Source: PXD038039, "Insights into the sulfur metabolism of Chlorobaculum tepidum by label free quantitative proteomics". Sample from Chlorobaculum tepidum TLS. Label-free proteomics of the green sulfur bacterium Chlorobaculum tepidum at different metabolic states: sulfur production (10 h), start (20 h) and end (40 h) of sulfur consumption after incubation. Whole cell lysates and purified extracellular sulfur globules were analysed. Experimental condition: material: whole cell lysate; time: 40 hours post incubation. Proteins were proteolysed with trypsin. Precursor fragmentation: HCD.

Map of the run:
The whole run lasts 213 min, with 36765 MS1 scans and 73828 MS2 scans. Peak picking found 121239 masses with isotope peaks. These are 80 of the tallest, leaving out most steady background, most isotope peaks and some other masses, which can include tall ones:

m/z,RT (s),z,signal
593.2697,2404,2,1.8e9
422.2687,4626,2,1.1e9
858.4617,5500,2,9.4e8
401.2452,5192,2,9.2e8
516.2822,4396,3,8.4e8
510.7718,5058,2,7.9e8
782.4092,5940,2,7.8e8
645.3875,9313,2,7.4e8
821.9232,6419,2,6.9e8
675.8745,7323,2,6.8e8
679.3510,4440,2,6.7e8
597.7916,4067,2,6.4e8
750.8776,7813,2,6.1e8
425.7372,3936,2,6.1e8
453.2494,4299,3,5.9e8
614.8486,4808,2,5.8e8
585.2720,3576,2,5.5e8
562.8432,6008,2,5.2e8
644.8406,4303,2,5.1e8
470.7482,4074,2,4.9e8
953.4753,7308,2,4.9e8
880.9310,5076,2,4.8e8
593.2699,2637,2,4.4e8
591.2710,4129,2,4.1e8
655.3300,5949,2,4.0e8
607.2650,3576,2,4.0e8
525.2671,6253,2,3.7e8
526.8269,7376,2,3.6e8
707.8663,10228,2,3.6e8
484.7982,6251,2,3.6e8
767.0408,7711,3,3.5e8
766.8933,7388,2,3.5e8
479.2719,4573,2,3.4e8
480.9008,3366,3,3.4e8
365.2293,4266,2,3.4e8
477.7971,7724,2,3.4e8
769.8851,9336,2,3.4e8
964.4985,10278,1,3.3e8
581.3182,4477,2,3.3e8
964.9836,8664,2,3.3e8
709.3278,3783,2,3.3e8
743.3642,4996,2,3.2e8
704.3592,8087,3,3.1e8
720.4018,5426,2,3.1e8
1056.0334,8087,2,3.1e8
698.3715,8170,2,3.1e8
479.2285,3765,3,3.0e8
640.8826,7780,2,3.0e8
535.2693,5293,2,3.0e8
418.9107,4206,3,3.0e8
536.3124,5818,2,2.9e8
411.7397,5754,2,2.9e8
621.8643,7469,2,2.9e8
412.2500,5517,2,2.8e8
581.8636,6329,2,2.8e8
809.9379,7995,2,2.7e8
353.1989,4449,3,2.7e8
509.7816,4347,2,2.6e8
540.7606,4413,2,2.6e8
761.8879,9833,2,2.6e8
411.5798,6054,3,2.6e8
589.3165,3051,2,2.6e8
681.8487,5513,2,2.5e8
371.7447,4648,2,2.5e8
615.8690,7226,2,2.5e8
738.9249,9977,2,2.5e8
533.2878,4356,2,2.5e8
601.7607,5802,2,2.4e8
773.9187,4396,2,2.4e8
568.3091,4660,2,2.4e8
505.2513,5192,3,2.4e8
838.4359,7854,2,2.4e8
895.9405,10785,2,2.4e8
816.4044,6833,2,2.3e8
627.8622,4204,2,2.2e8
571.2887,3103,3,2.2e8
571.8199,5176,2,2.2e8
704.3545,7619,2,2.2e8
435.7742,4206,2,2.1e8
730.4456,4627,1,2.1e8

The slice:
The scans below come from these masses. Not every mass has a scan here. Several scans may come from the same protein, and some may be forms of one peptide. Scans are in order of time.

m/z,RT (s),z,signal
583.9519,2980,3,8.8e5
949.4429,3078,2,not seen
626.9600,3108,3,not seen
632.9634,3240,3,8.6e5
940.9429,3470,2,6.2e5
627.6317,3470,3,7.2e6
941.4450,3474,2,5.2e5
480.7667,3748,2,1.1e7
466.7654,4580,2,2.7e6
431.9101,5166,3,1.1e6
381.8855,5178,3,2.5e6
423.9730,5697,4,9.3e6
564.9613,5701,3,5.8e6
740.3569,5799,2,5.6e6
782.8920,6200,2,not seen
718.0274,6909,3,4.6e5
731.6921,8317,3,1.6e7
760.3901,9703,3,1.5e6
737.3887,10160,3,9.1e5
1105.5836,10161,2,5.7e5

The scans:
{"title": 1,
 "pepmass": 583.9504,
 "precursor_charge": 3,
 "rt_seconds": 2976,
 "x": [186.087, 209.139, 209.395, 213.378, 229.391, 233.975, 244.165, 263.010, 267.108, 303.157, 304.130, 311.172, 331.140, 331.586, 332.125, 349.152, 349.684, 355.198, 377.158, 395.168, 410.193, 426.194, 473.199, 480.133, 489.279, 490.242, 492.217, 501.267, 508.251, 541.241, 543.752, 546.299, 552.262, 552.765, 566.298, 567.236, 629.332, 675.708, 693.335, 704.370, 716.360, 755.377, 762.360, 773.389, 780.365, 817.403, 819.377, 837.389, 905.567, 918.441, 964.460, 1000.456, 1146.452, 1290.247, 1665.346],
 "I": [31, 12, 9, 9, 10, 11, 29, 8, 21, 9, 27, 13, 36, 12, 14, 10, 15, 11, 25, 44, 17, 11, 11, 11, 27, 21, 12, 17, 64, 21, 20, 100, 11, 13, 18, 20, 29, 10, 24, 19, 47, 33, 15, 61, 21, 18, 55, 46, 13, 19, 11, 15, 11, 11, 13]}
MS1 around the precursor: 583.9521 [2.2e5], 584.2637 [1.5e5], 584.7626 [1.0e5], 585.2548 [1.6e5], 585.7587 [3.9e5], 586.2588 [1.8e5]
Plausible peptides: {"EHQIPVNDTSQEQPK": "confident, 99%"}
Protein: DUF883 domain-containing protein (CT1767, Q8KBL9)
Peak assignments: 244.165 -> y_2; 267.108 -> b_2; 303.157 -> b_5^2+; 311.172 -> PVN internal; 349.684 -> y_6-H2O^2+; 355.198 -> y_3-NH3; 377.158 -> b_3-H2O; 395.168 -> b_3; 473.199 -> SQEQ internal; 490.242 -> b_4-H2O; 501.267 -> y_4; 508.251 -> b_4; 552.262 -> b_10-H2O^2+; 552.765 -> b_10-H2O^2+ isotope; 629.332 -> y_5; 704.370 -> b_6; 716.360 -> y_6; 817.403 -> y_7

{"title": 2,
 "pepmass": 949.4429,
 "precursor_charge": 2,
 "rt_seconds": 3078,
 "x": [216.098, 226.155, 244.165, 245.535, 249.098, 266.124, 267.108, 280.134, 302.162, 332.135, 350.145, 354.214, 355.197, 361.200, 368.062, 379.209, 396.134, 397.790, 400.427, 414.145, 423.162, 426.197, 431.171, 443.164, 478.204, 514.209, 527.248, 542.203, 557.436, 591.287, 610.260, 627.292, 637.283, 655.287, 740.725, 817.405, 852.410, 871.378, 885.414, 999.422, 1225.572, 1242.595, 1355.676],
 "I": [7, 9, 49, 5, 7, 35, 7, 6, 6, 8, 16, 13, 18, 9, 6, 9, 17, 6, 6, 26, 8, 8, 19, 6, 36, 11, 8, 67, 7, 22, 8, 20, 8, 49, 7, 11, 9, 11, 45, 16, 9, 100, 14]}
Plausible peptides: {"M[Oxidation]EHQIPVNDTSQEQPK with an M+1 precursor": "probable, 90%"}
Protein: DUF883 domain-containing protein (CT1767, Q8KBL9)
Peak assignments: 216.098 -> SQ internal; 226.155 -> y_2-H2O; 244.165 -> y_2; 249.098 -> EH-H2O internal; 266.124 -> HQ internal; 267.108 -> EH internal; 350.145 -> b_3-CH4SO; 354.214 -> y_3-H2O; 355.197 -> y_3-NH3; 379.209 -> HQI internal; 396.134 -> b_3-H2O; 414.145 -> b_3; 426.197 -> PVND internal; 478.204 -> b_4-CH4SO; 514.209 -> a_4; 527.248 -> PVNDT internal; 542.203 -> b_4; 591.287 -> b_5-CH4SO; 627.292 -> a_5; 637.283 -> b_5-H2O; 655.287 -> b_5; 817.405 -> y_7; 1225.572 -> y_11-NH3; 1242.595 -> y_11; 1355.676 -> y_12

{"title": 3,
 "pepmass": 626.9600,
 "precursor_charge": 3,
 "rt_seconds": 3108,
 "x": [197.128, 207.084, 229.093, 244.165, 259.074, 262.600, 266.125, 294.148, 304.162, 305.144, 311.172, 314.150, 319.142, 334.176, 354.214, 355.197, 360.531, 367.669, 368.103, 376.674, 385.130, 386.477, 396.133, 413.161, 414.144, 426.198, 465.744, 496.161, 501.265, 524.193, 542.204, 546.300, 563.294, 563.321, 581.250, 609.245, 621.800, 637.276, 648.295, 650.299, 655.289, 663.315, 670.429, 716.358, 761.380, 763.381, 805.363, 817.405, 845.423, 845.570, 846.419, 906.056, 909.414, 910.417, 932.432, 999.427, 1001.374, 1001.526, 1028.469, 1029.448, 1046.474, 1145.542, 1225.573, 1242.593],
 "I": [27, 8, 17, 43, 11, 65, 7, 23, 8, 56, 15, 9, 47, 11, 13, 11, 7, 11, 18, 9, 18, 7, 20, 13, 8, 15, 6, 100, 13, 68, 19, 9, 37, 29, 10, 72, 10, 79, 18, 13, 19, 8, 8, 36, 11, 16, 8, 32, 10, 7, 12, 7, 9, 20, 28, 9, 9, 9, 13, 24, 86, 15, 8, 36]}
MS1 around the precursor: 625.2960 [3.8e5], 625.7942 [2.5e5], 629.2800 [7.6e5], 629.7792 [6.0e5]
Plausible peptides: unknown

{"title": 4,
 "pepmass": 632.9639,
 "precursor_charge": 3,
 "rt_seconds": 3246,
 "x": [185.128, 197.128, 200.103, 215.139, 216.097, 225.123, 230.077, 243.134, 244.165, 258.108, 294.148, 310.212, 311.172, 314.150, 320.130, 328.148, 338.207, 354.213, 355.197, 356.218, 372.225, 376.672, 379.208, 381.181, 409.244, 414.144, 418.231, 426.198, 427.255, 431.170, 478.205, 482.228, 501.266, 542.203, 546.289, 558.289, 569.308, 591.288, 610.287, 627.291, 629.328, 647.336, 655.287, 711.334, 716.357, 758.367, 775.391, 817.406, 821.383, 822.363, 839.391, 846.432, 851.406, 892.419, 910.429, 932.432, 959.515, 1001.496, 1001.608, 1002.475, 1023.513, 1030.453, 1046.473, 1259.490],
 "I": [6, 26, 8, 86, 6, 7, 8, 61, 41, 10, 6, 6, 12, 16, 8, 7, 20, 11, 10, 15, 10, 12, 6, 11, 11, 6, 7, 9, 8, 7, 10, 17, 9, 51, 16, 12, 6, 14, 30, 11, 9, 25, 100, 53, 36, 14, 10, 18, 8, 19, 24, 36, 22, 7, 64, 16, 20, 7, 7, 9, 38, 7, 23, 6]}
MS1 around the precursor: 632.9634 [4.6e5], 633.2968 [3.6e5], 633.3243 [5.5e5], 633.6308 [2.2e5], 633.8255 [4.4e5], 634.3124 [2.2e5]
Compared with scan 1, the neutral mass is about 147.04 Da heavier. Shared peaks include that scan's y_2, y_4, y_5, y_6 and y_7. Shifted by that mass, divided by the ion's charge: that scan's b_2 to 414.144 (b_3 here), b_3 to 542.203 (b_4 here), b_4 to 655.287 (b_5 here), b_5^2+ to 376.672 (b_6^2+ here), b_6 to 851.406 (b_7 here).
Plausible peptides: {"M[Oxidation]EHQIPVNDTSQEQPK": "confident, 99%"}
Protein: DUF883 domain-containing protein (CT1767, Q8KBL9)
Peak assignments: 244.165 -> y_2; 310.212 -> IPV internal; 311.172 -> PVN internal; 328.148 -> b_5^2+; 354.213 -> y_3-H2O; 355.197 -> y_3-NH3; 372.225 -> y_3; 376.672 -> b_6^2+; 379.208 -> HQI internal; 414.144 -> b_3; 426.198 -> PVND internal; 478.205 -> b_4-CH4SO; 501.266 -> y_4; 542.203 -> b_4; 591.288 -> b_5-CH4SO; 627.291 -> precursor-NH3^3+; 629.328 -> y_5; 655.287 -> b_5; 716.357 -> y_6; 817.406 -> y_7; 851.406 -> b_7; 932.432 -> y_8; 1046.473 -> y_9
Probable co-eluting peptide: EIIAQTGATSM[Oxidation]K (2+, m/z 633.32): 243.134 -> b_2; 294.148 -> y_2; 356.218 -> b_3; 381.181 -> y_3; 427.255 -> b_4; 482.228 -> y_4; 610.287 -> y_6; 711.334 -> y_7; 839.391 -> y_8; 910.429 -> y_9; 1023.513 -> y_10

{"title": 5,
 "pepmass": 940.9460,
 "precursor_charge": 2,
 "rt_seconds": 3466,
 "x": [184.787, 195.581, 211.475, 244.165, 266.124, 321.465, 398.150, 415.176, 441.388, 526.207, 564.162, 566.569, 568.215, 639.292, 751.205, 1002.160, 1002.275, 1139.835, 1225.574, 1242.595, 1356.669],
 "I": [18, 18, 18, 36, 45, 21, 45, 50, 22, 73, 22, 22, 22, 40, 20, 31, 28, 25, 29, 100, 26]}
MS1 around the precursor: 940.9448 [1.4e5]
Compared with scan 4, this peptide measures about 15.99 Da lighter. Shared peaks include that scan's y_2. Shifted by that mass: scan 4's b_3 to 398.150, b_4 to 526.207, b_5 to 639.292.
Plausible peptides: {"MEHQIPVNDTSQEQPK": "probable, 90%"}
Protein: DUF883 domain-containing protein (CT1767, Q8KBL9)
Peak assignments: 244.165 -> y_2; 266.124 -> HQ internal; 398.150 -> b_3; 526.207 -> b_4; 639.292 -> b_5; 1225.574 -> y_11-NH3; 1242.595 -> y_11

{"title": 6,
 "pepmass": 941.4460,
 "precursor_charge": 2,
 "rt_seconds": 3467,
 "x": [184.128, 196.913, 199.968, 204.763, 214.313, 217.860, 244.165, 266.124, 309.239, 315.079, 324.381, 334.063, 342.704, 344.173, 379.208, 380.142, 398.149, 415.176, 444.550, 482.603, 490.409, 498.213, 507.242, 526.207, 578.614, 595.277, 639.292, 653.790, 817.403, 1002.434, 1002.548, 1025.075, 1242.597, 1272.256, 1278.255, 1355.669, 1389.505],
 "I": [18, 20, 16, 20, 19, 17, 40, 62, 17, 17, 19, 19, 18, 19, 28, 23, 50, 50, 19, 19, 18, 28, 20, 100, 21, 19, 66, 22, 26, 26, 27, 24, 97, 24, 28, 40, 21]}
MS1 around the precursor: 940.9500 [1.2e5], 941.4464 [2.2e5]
Plausible peptides: {"MEHQIPVNDTSQEQPK with an M+1 precursor": "probable, 90%"}
Protein: DUF883 domain-containing protein (CT1767, Q8KBL9)
Peak assignments: 244.165 -> y_2; 379.208 -> HQI internal; 380.142 -> b_3-H2O; 398.149 -> b_3; 498.213 -> a_4; 526.207 -> b_4; 639.292 -> b_5; 817.403 -> y_7; 1242.597 -> y_11; 1355.669 -> y_12

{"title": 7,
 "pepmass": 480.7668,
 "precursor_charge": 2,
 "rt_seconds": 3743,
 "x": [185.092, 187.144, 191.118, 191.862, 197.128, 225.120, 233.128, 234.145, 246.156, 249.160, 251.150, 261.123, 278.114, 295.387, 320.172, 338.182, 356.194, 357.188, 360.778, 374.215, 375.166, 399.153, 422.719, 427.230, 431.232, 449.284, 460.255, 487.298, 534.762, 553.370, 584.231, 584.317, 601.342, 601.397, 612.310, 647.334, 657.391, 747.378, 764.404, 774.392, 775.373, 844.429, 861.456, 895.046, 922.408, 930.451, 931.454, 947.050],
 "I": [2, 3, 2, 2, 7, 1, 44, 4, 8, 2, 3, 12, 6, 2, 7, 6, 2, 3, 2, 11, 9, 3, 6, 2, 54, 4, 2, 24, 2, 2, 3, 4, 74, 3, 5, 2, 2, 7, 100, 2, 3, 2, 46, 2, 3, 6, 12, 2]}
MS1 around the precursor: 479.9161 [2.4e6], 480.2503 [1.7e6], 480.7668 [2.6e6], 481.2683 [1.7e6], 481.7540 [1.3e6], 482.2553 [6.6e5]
Plausible peptides: {"VPYNLQAR": "confident, 99%"}
Protein: Chlorophyllide reductase, BchX subunit (bchX, Q8KCJ6)
Peak assignments: 197.128 -> b_2; 233.128 -> PY-CO internal; 246.156 -> y_2; 261.123 -> PY internal; 278.114 -> YN internal; 356.194 -> NLQ internal; 357.188 -> y_3-NH3; 374.215 -> y_3; 375.166 -> PYN internal; 422.719 -> y_7-NH3^2+; 427.230 -> NLQA internal; 431.232 -> y_7^2+; 487.298 -> y_4; 584.317 -> y_5-NH3; 601.342 -> y_5; 747.378 -> y_6-NH3; 764.404 -> y_6; 844.429 -> y_7-NH3; 861.456 -> y_7

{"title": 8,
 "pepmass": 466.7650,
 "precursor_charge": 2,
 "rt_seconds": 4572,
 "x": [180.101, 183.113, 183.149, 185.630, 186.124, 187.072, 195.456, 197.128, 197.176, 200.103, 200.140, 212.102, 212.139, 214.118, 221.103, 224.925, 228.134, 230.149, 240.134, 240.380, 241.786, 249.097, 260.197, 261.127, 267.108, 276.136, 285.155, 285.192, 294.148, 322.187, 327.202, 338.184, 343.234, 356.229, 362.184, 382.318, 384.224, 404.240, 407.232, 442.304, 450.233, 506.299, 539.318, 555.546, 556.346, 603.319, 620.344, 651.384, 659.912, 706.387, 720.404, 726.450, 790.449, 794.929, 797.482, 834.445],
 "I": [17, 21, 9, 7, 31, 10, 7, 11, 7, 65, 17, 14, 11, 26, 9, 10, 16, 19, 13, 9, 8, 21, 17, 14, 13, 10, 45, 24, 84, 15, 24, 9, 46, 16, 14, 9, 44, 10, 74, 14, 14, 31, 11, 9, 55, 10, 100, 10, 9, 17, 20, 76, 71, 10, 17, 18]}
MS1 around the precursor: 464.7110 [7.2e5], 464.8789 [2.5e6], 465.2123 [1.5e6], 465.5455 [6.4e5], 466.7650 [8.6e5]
Plausible peptides: {"AAGINVLM[Oxidation]K": "confident, 99%"}
Protein: Chlorophyllide reductase, BchX subunit (bchX, Q8KCJ6)
Peak assignments: 200.103 -> b_3; 230.149 -> y_2-CH4SO; 276.136 -> y_2-H2O; 285.155 -> GIN internal; 294.148 -> y_2; 327.202 -> INV internal; 343.234 -> y_3-CH4SO; 384.224 -> GINV internal; 407.232 -> y_3; 442.304 -> y_4-CH4SO; 506.299 -> y_4; 556.346 -> y_5-CH4SO; 603.319 -> y_5-NH3; 620.344 -> y_5; 726.450 -> y_7-CH4SO; 790.449 -> y_7; 797.482 -> y_8-CH4SO

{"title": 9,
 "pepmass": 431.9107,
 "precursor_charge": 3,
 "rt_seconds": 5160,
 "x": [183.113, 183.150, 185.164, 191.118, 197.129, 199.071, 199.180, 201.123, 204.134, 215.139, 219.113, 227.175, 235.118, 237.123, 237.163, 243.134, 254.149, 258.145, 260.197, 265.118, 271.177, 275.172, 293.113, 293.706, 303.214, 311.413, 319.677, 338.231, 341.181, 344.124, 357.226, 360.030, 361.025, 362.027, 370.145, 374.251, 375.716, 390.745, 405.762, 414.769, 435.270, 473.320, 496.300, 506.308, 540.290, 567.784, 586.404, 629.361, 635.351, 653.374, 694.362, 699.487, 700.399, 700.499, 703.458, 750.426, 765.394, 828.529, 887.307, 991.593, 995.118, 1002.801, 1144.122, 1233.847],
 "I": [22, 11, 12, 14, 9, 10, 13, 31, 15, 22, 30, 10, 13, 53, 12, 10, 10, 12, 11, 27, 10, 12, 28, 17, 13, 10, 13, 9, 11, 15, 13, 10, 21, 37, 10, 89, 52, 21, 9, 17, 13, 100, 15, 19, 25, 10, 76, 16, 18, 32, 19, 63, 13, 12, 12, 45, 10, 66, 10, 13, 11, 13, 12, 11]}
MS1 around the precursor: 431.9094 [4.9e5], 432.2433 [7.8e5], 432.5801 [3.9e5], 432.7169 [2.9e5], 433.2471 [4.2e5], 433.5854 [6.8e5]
Plausible peptides: {"NSTYELLVAKR": "confident, 99%"}
Protein: Uncharacterized protein (CT1900, Q8KB89)
Peak assignments: 237.163 -> y_4^2+; 293.706 -> y_5^2+; 303.214 -> y_2; 357.226 -> y_3-NH3; 374.251 -> y_3; 405.762 -> y_7-H2O^2+; 414.769 -> y_7^2+; 473.320 -> y_4; 496.300 -> y_8^2+; 586.404 -> y_5; 699.487 -> y_6; 828.529 -> y_7; 991.593 -> y_8

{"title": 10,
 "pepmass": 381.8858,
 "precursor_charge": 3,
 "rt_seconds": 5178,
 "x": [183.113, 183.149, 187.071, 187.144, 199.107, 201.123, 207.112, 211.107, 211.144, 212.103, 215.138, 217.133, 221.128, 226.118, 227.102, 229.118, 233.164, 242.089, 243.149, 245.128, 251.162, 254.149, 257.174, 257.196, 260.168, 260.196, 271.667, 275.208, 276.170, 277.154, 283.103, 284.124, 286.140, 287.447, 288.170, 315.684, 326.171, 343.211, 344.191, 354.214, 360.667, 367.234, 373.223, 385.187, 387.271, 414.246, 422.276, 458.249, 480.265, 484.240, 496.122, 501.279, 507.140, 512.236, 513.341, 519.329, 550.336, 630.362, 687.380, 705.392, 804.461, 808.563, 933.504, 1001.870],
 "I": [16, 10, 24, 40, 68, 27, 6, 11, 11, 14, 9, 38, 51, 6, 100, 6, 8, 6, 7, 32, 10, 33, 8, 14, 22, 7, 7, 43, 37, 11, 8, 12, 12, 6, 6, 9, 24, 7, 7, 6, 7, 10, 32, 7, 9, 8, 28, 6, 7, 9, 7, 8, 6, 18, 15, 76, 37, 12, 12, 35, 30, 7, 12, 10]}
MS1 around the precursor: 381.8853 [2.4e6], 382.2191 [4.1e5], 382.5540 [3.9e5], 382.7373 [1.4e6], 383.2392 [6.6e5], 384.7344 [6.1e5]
Plausible peptides: {"LPEVGEPFKK": "confident, 99%"}
Protein: Chlorophyllide reductase, BchX subunit (bchX, Q8KCJ6)
Peak assignments: 183.149 -> a_2; 211.144 -> b_2; 257.196 -> y_2-H2O; 260.168 -> y_4^2+; 275.208 -> y_2; 284.124 -> GEP internal; 286.140 -> EVG internal; 315.684 -> y_5-H2O^2+; 326.171 -> PEV internal; 344.191 -> y_6-H2O^2+; 373.223 -> PFK internal; 422.276 -> y_3; 458.249 -> y_8-H2O^2+; 512.236 -> PEVGE internal; 519.329 -> y_4; 630.362 -> y_5-H2O; 687.380 -> y_6-H2O; 705.392 -> y_6; 804.461 -> y_7; 933.504 -> y_8

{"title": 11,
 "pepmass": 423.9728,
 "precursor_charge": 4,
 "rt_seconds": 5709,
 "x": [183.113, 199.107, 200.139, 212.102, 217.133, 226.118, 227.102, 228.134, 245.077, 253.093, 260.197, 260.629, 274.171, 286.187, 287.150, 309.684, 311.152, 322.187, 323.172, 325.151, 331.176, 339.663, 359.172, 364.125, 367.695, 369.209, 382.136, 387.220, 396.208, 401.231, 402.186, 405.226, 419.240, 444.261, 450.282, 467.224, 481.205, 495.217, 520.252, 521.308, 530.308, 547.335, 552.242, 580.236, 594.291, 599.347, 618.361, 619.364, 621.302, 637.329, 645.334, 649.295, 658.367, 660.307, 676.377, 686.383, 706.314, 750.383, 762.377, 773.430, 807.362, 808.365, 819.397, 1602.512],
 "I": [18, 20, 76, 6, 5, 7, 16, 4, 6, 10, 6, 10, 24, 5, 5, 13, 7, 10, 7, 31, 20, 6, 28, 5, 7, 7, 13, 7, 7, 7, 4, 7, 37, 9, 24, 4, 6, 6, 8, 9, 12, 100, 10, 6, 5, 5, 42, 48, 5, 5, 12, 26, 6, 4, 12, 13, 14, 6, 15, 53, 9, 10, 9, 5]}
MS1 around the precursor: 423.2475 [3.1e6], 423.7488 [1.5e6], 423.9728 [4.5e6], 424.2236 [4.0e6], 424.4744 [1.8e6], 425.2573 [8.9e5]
Plausible peptides: {"TGPAVHDEIPEPFRK": "probable, 90%"}
Protein: DUF883 domain-containing protein (CT1767, Q8KBL9)
Peak assignments: 217.133 -> y_3-NH3^2+; 226.118 -> GPA internal; 228.134 -> a_3; 274.171 -> y_4^2+; 286.187 -> y_2-NH3; 339.663 -> b_7^2+; 364.125 -> HDE-H2O internal; 382.136 -> HDE internal; 387.220 -> y_6^2+; 401.231 -> PFR internal; 405.226 -> PAVH internal; 450.282 -> y_3; 481.205 -> VHDE internal; 495.217 -> HDEI internal; 520.252 -> PAVHD internal; 530.308 -> y_4-NH3; 547.335 -> y_4; 649.295 -> PAVHDE internal; 658.367 -> y_5-H2O; 660.307 -> b_7-H2O; 676.377 -> y_5; 773.430 -> y_6; 807.362 -> b_8

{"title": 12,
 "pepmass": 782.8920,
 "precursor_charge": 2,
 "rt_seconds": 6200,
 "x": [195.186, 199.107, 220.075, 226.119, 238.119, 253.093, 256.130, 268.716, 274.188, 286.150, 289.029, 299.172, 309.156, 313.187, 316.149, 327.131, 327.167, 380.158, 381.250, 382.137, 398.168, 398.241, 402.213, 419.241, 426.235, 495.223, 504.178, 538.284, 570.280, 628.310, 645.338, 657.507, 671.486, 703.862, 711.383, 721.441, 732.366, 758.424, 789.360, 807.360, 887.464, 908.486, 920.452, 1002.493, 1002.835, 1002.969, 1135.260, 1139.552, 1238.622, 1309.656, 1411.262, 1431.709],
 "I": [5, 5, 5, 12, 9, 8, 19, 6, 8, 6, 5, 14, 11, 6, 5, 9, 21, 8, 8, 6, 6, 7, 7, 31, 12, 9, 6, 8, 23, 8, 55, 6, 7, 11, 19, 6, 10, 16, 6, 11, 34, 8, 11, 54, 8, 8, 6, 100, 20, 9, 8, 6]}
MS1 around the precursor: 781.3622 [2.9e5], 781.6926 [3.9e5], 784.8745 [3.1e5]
Against scan 11, this peptide measures about 128.09 Da lighter. Shared peaks include that scan's b_8. Moved by the same mass: that scan's y_4 to 419.241 (y_3 here), y_6 to 645.338 (y_5 here).
Plausible peptides: {"TGPAVHDEIPEPFR": "confident, 99%"}
Protein: DUF883 domain-containing protein (CT1767, Q8KBL9)
Peak assignments: 226.119 -> GPA internal; 238.119 -> b_3-H2O; 253.093 -> HD internal; 256.130 -> b_3; 299.172 -> a_4; 309.156 -> b_4-H2O; 327.167 -> b_4; 382.137 -> HDE internal; 398.241 -> a_5; 402.213 -> y_3-NH3; 419.241 -> y_3; 426.235 -> b_5; 495.223 -> HDEI internal; 570.280 -> y_9^2+; 628.310 -> y_5-NH3; 645.338 -> y_5; 703.862 -> y_12^2+; 732.366 -> y_13^2+; 758.424 -> y_6; 789.360 -> b_8-H2O; 807.360 -> b_8; 887.464 -> y_7; 920.452 -> b_9; 1002.493 -> y_8; 1139.552 -> y_9; 1238.622 -> y_10; 1309.656 -> y_11

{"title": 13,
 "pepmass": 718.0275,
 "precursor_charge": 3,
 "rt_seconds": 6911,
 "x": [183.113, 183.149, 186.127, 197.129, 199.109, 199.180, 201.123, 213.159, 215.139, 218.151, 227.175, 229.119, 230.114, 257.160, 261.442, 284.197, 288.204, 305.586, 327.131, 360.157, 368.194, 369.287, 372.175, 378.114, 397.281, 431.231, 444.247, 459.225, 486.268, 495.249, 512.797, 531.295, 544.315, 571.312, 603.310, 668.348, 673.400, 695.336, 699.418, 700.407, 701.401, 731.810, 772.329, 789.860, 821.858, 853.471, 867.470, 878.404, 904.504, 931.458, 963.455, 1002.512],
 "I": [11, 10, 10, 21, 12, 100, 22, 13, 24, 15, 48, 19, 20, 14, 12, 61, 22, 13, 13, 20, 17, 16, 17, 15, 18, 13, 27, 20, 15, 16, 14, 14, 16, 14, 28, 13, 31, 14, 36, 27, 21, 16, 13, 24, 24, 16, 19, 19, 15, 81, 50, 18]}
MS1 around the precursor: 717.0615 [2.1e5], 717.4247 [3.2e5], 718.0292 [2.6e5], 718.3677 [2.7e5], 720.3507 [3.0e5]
Plausible peptides: {"LLGLIVNRDDGSGM[Oxidation]AENYAK": "probable, 90%"}
Protein: Chlorophyllide reductase, BchX subunit (bchX, Q8KCJ6)
Peak assignments: 199.180 -> a_2; 201.123 -> y_2-NH3; 218.151 -> y_2; 227.175 -> b_2; 284.197 -> b_3; 369.287 -> a_4; 397.281 -> b_4; 695.336 -> y_6; 772.329 -> y_14^2+; 789.860 -> y_15-CH4SO^2+; 821.858 -> y_15^2+; 878.404 -> y_16^2+; 931.458 -> y_18-CH4SO^2+; 963.455 -> y_18^2+

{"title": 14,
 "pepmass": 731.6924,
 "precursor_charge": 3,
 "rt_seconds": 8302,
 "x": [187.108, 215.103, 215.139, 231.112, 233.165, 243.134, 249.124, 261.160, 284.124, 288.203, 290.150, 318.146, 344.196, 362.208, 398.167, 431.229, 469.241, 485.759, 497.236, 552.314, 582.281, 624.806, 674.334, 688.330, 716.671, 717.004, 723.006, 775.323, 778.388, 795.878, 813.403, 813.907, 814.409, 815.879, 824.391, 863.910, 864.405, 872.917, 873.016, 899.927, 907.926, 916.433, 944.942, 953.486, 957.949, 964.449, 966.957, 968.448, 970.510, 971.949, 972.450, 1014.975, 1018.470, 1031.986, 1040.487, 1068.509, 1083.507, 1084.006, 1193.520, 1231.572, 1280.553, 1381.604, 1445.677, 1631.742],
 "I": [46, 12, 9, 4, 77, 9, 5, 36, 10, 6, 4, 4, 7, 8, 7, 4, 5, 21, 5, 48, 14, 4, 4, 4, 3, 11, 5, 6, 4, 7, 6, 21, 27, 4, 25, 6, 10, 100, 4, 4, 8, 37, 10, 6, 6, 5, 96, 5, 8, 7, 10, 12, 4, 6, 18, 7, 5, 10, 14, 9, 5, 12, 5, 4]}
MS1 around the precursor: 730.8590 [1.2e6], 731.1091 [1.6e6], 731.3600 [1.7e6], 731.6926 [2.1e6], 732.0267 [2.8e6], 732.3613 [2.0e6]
Plausible peptides: unidentified

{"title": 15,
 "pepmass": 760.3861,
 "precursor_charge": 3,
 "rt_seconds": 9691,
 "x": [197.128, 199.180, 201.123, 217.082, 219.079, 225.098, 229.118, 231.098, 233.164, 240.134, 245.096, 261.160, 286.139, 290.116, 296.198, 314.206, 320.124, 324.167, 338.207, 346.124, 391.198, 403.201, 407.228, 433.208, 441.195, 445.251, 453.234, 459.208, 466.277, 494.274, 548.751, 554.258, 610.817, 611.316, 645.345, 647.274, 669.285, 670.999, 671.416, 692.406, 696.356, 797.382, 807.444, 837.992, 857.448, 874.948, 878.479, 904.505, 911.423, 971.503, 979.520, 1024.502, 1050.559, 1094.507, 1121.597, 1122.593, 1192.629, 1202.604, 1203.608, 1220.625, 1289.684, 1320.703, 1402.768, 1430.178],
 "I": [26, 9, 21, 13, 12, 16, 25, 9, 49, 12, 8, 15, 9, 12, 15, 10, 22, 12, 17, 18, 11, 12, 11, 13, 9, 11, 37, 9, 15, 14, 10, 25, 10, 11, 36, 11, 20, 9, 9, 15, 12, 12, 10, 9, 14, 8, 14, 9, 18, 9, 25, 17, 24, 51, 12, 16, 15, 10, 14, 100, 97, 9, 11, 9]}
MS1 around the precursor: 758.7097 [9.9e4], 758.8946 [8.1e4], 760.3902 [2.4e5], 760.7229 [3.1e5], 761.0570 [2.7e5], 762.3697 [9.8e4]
Plausible peptides: {"LFGDVSEELPAAATADELFKR": "probable, 90%"}
Protein: Chlorophyllide reductase, BchX subunit (bchX, Q8KCJ6)
Peak assignments: 233.164 -> a_2; 240.134 -> PAA internal; 261.160 -> b_2; 320.124 -> FGD internal; 346.124 -> SEE internal; 433.208 -> b_4; 459.208 -> SEEL internal; 645.345 -> y_12^2+; 692.406 -> y_5; 878.479 -> y_7; 979.520 -> y_8; 1050.559 -> y_9; 1121.597 -> y_10; 1122.593 -> y_10 isotope; 1192.629 -> y_11; 1289.684 -> y_12; 1402.768 -> y_13

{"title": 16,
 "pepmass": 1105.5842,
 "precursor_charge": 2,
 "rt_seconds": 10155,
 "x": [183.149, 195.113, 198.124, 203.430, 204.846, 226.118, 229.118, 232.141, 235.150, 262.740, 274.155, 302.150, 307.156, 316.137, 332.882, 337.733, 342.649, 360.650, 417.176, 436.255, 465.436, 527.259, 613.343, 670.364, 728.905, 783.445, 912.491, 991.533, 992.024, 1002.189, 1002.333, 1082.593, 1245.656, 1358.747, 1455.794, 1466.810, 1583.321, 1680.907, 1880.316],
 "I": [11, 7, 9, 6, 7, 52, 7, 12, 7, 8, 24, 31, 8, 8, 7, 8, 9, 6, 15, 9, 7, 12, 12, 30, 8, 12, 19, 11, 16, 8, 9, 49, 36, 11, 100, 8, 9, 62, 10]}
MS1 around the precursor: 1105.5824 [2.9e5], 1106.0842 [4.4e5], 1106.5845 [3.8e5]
Plausible peptides: {"DIPGFPQPIYGIELGGPQVGR": "confident, 99%"}
Protein: Chlorophyllide reductase, BchX subunit (bchX, Q8KCJ6)
Peak assignments: 198.124 -> PQ-CO internal; 226.118 -> PQ internal; 229.118 -> b_2; 232.141 -> y_2; 302.150 -> PGF internal; 436.255 -> PQPI internal; 527.259 -> PGFPQ internal; 613.343 -> y_6; 670.364 -> y_7; 783.445 -> y_8; 912.491 -> y_9; 991.533 -> y_19^2+; 1082.593 -> y_11; 1245.656 -> y_12; 1358.747 -> y_13; 1455.794 -> y_14; 1680.907 -> y_16

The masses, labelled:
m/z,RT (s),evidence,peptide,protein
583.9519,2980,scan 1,EHQIPVNDTSQEQPK,DUF883 domain-containing protein (Q8KBL9)
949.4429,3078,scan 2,M[Oxidation]EHQIPVNDTSQEQPK with an M+1 precursor,DUF883 domain-containing protein (Q8KBL9)
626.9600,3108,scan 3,unlabelled,-
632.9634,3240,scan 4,M[Oxidation]EHQIPVNDTSQEQPK,DUF883 domain-containing protein (Q8KBL9)
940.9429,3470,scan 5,MEHQIPVNDTSQEQPK,DUF883 domain-containing protein (Q8KBL9)
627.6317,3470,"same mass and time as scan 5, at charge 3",MEHQIPVNDTSQEQPK,DUF883 domain-containing protein (Q8KBL9)
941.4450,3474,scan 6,MEHQIPVNDTSQEQPK with an M+1 precursor,DUF883 domain-containing protein (Q8KBL9)
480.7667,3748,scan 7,VPYNLQAR,bchX
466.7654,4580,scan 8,AAGINVLM[Oxidation]K,bchX
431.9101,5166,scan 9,NSTYELLVAKR,Uncharacterized protein (Q8KB89)
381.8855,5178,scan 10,LPEVGEPFKK,bchX
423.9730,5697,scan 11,TGPAVHDEIPEPFRK,DUF883 domain-containing protein (Q8KBL9)
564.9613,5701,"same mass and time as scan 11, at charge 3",TGPAVHDEIPEPFRK,DUF883 domain-containing protein (Q8KBL9)
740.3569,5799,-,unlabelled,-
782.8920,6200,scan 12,TGPAVHDEIPEPFR,DUF883 domain-containing protein (Q8KBL9)
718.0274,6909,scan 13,LLGLIVNRDDGSGM[Oxidation]AENYAK,bchX
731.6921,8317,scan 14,unlabelled,-
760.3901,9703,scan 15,LFGDVSEELPAAATADELFKR,bchX
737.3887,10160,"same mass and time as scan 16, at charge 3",DIPGFPQPIYGIELGGPQVGR,bchX
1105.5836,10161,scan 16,DIPGFPQPIYGIELGGPQVGR,bchX

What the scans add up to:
- Scans 1, 2, 4, 5, 6, 11 and 12: 4 peptides of DUF883 domain-containing protein (CT1767, Q8KBL9). These scans cover residues 1-31 of its 88 residues.
- Scans 7, 8, 10, 13, 15 and 16: 6 peptides of Chlorophyllide reductase, BchX subunit (bchX, Q8KCJ6). These scans cover residues 101-121, 206-242, 254-263 and 289-309 of its 384 residues.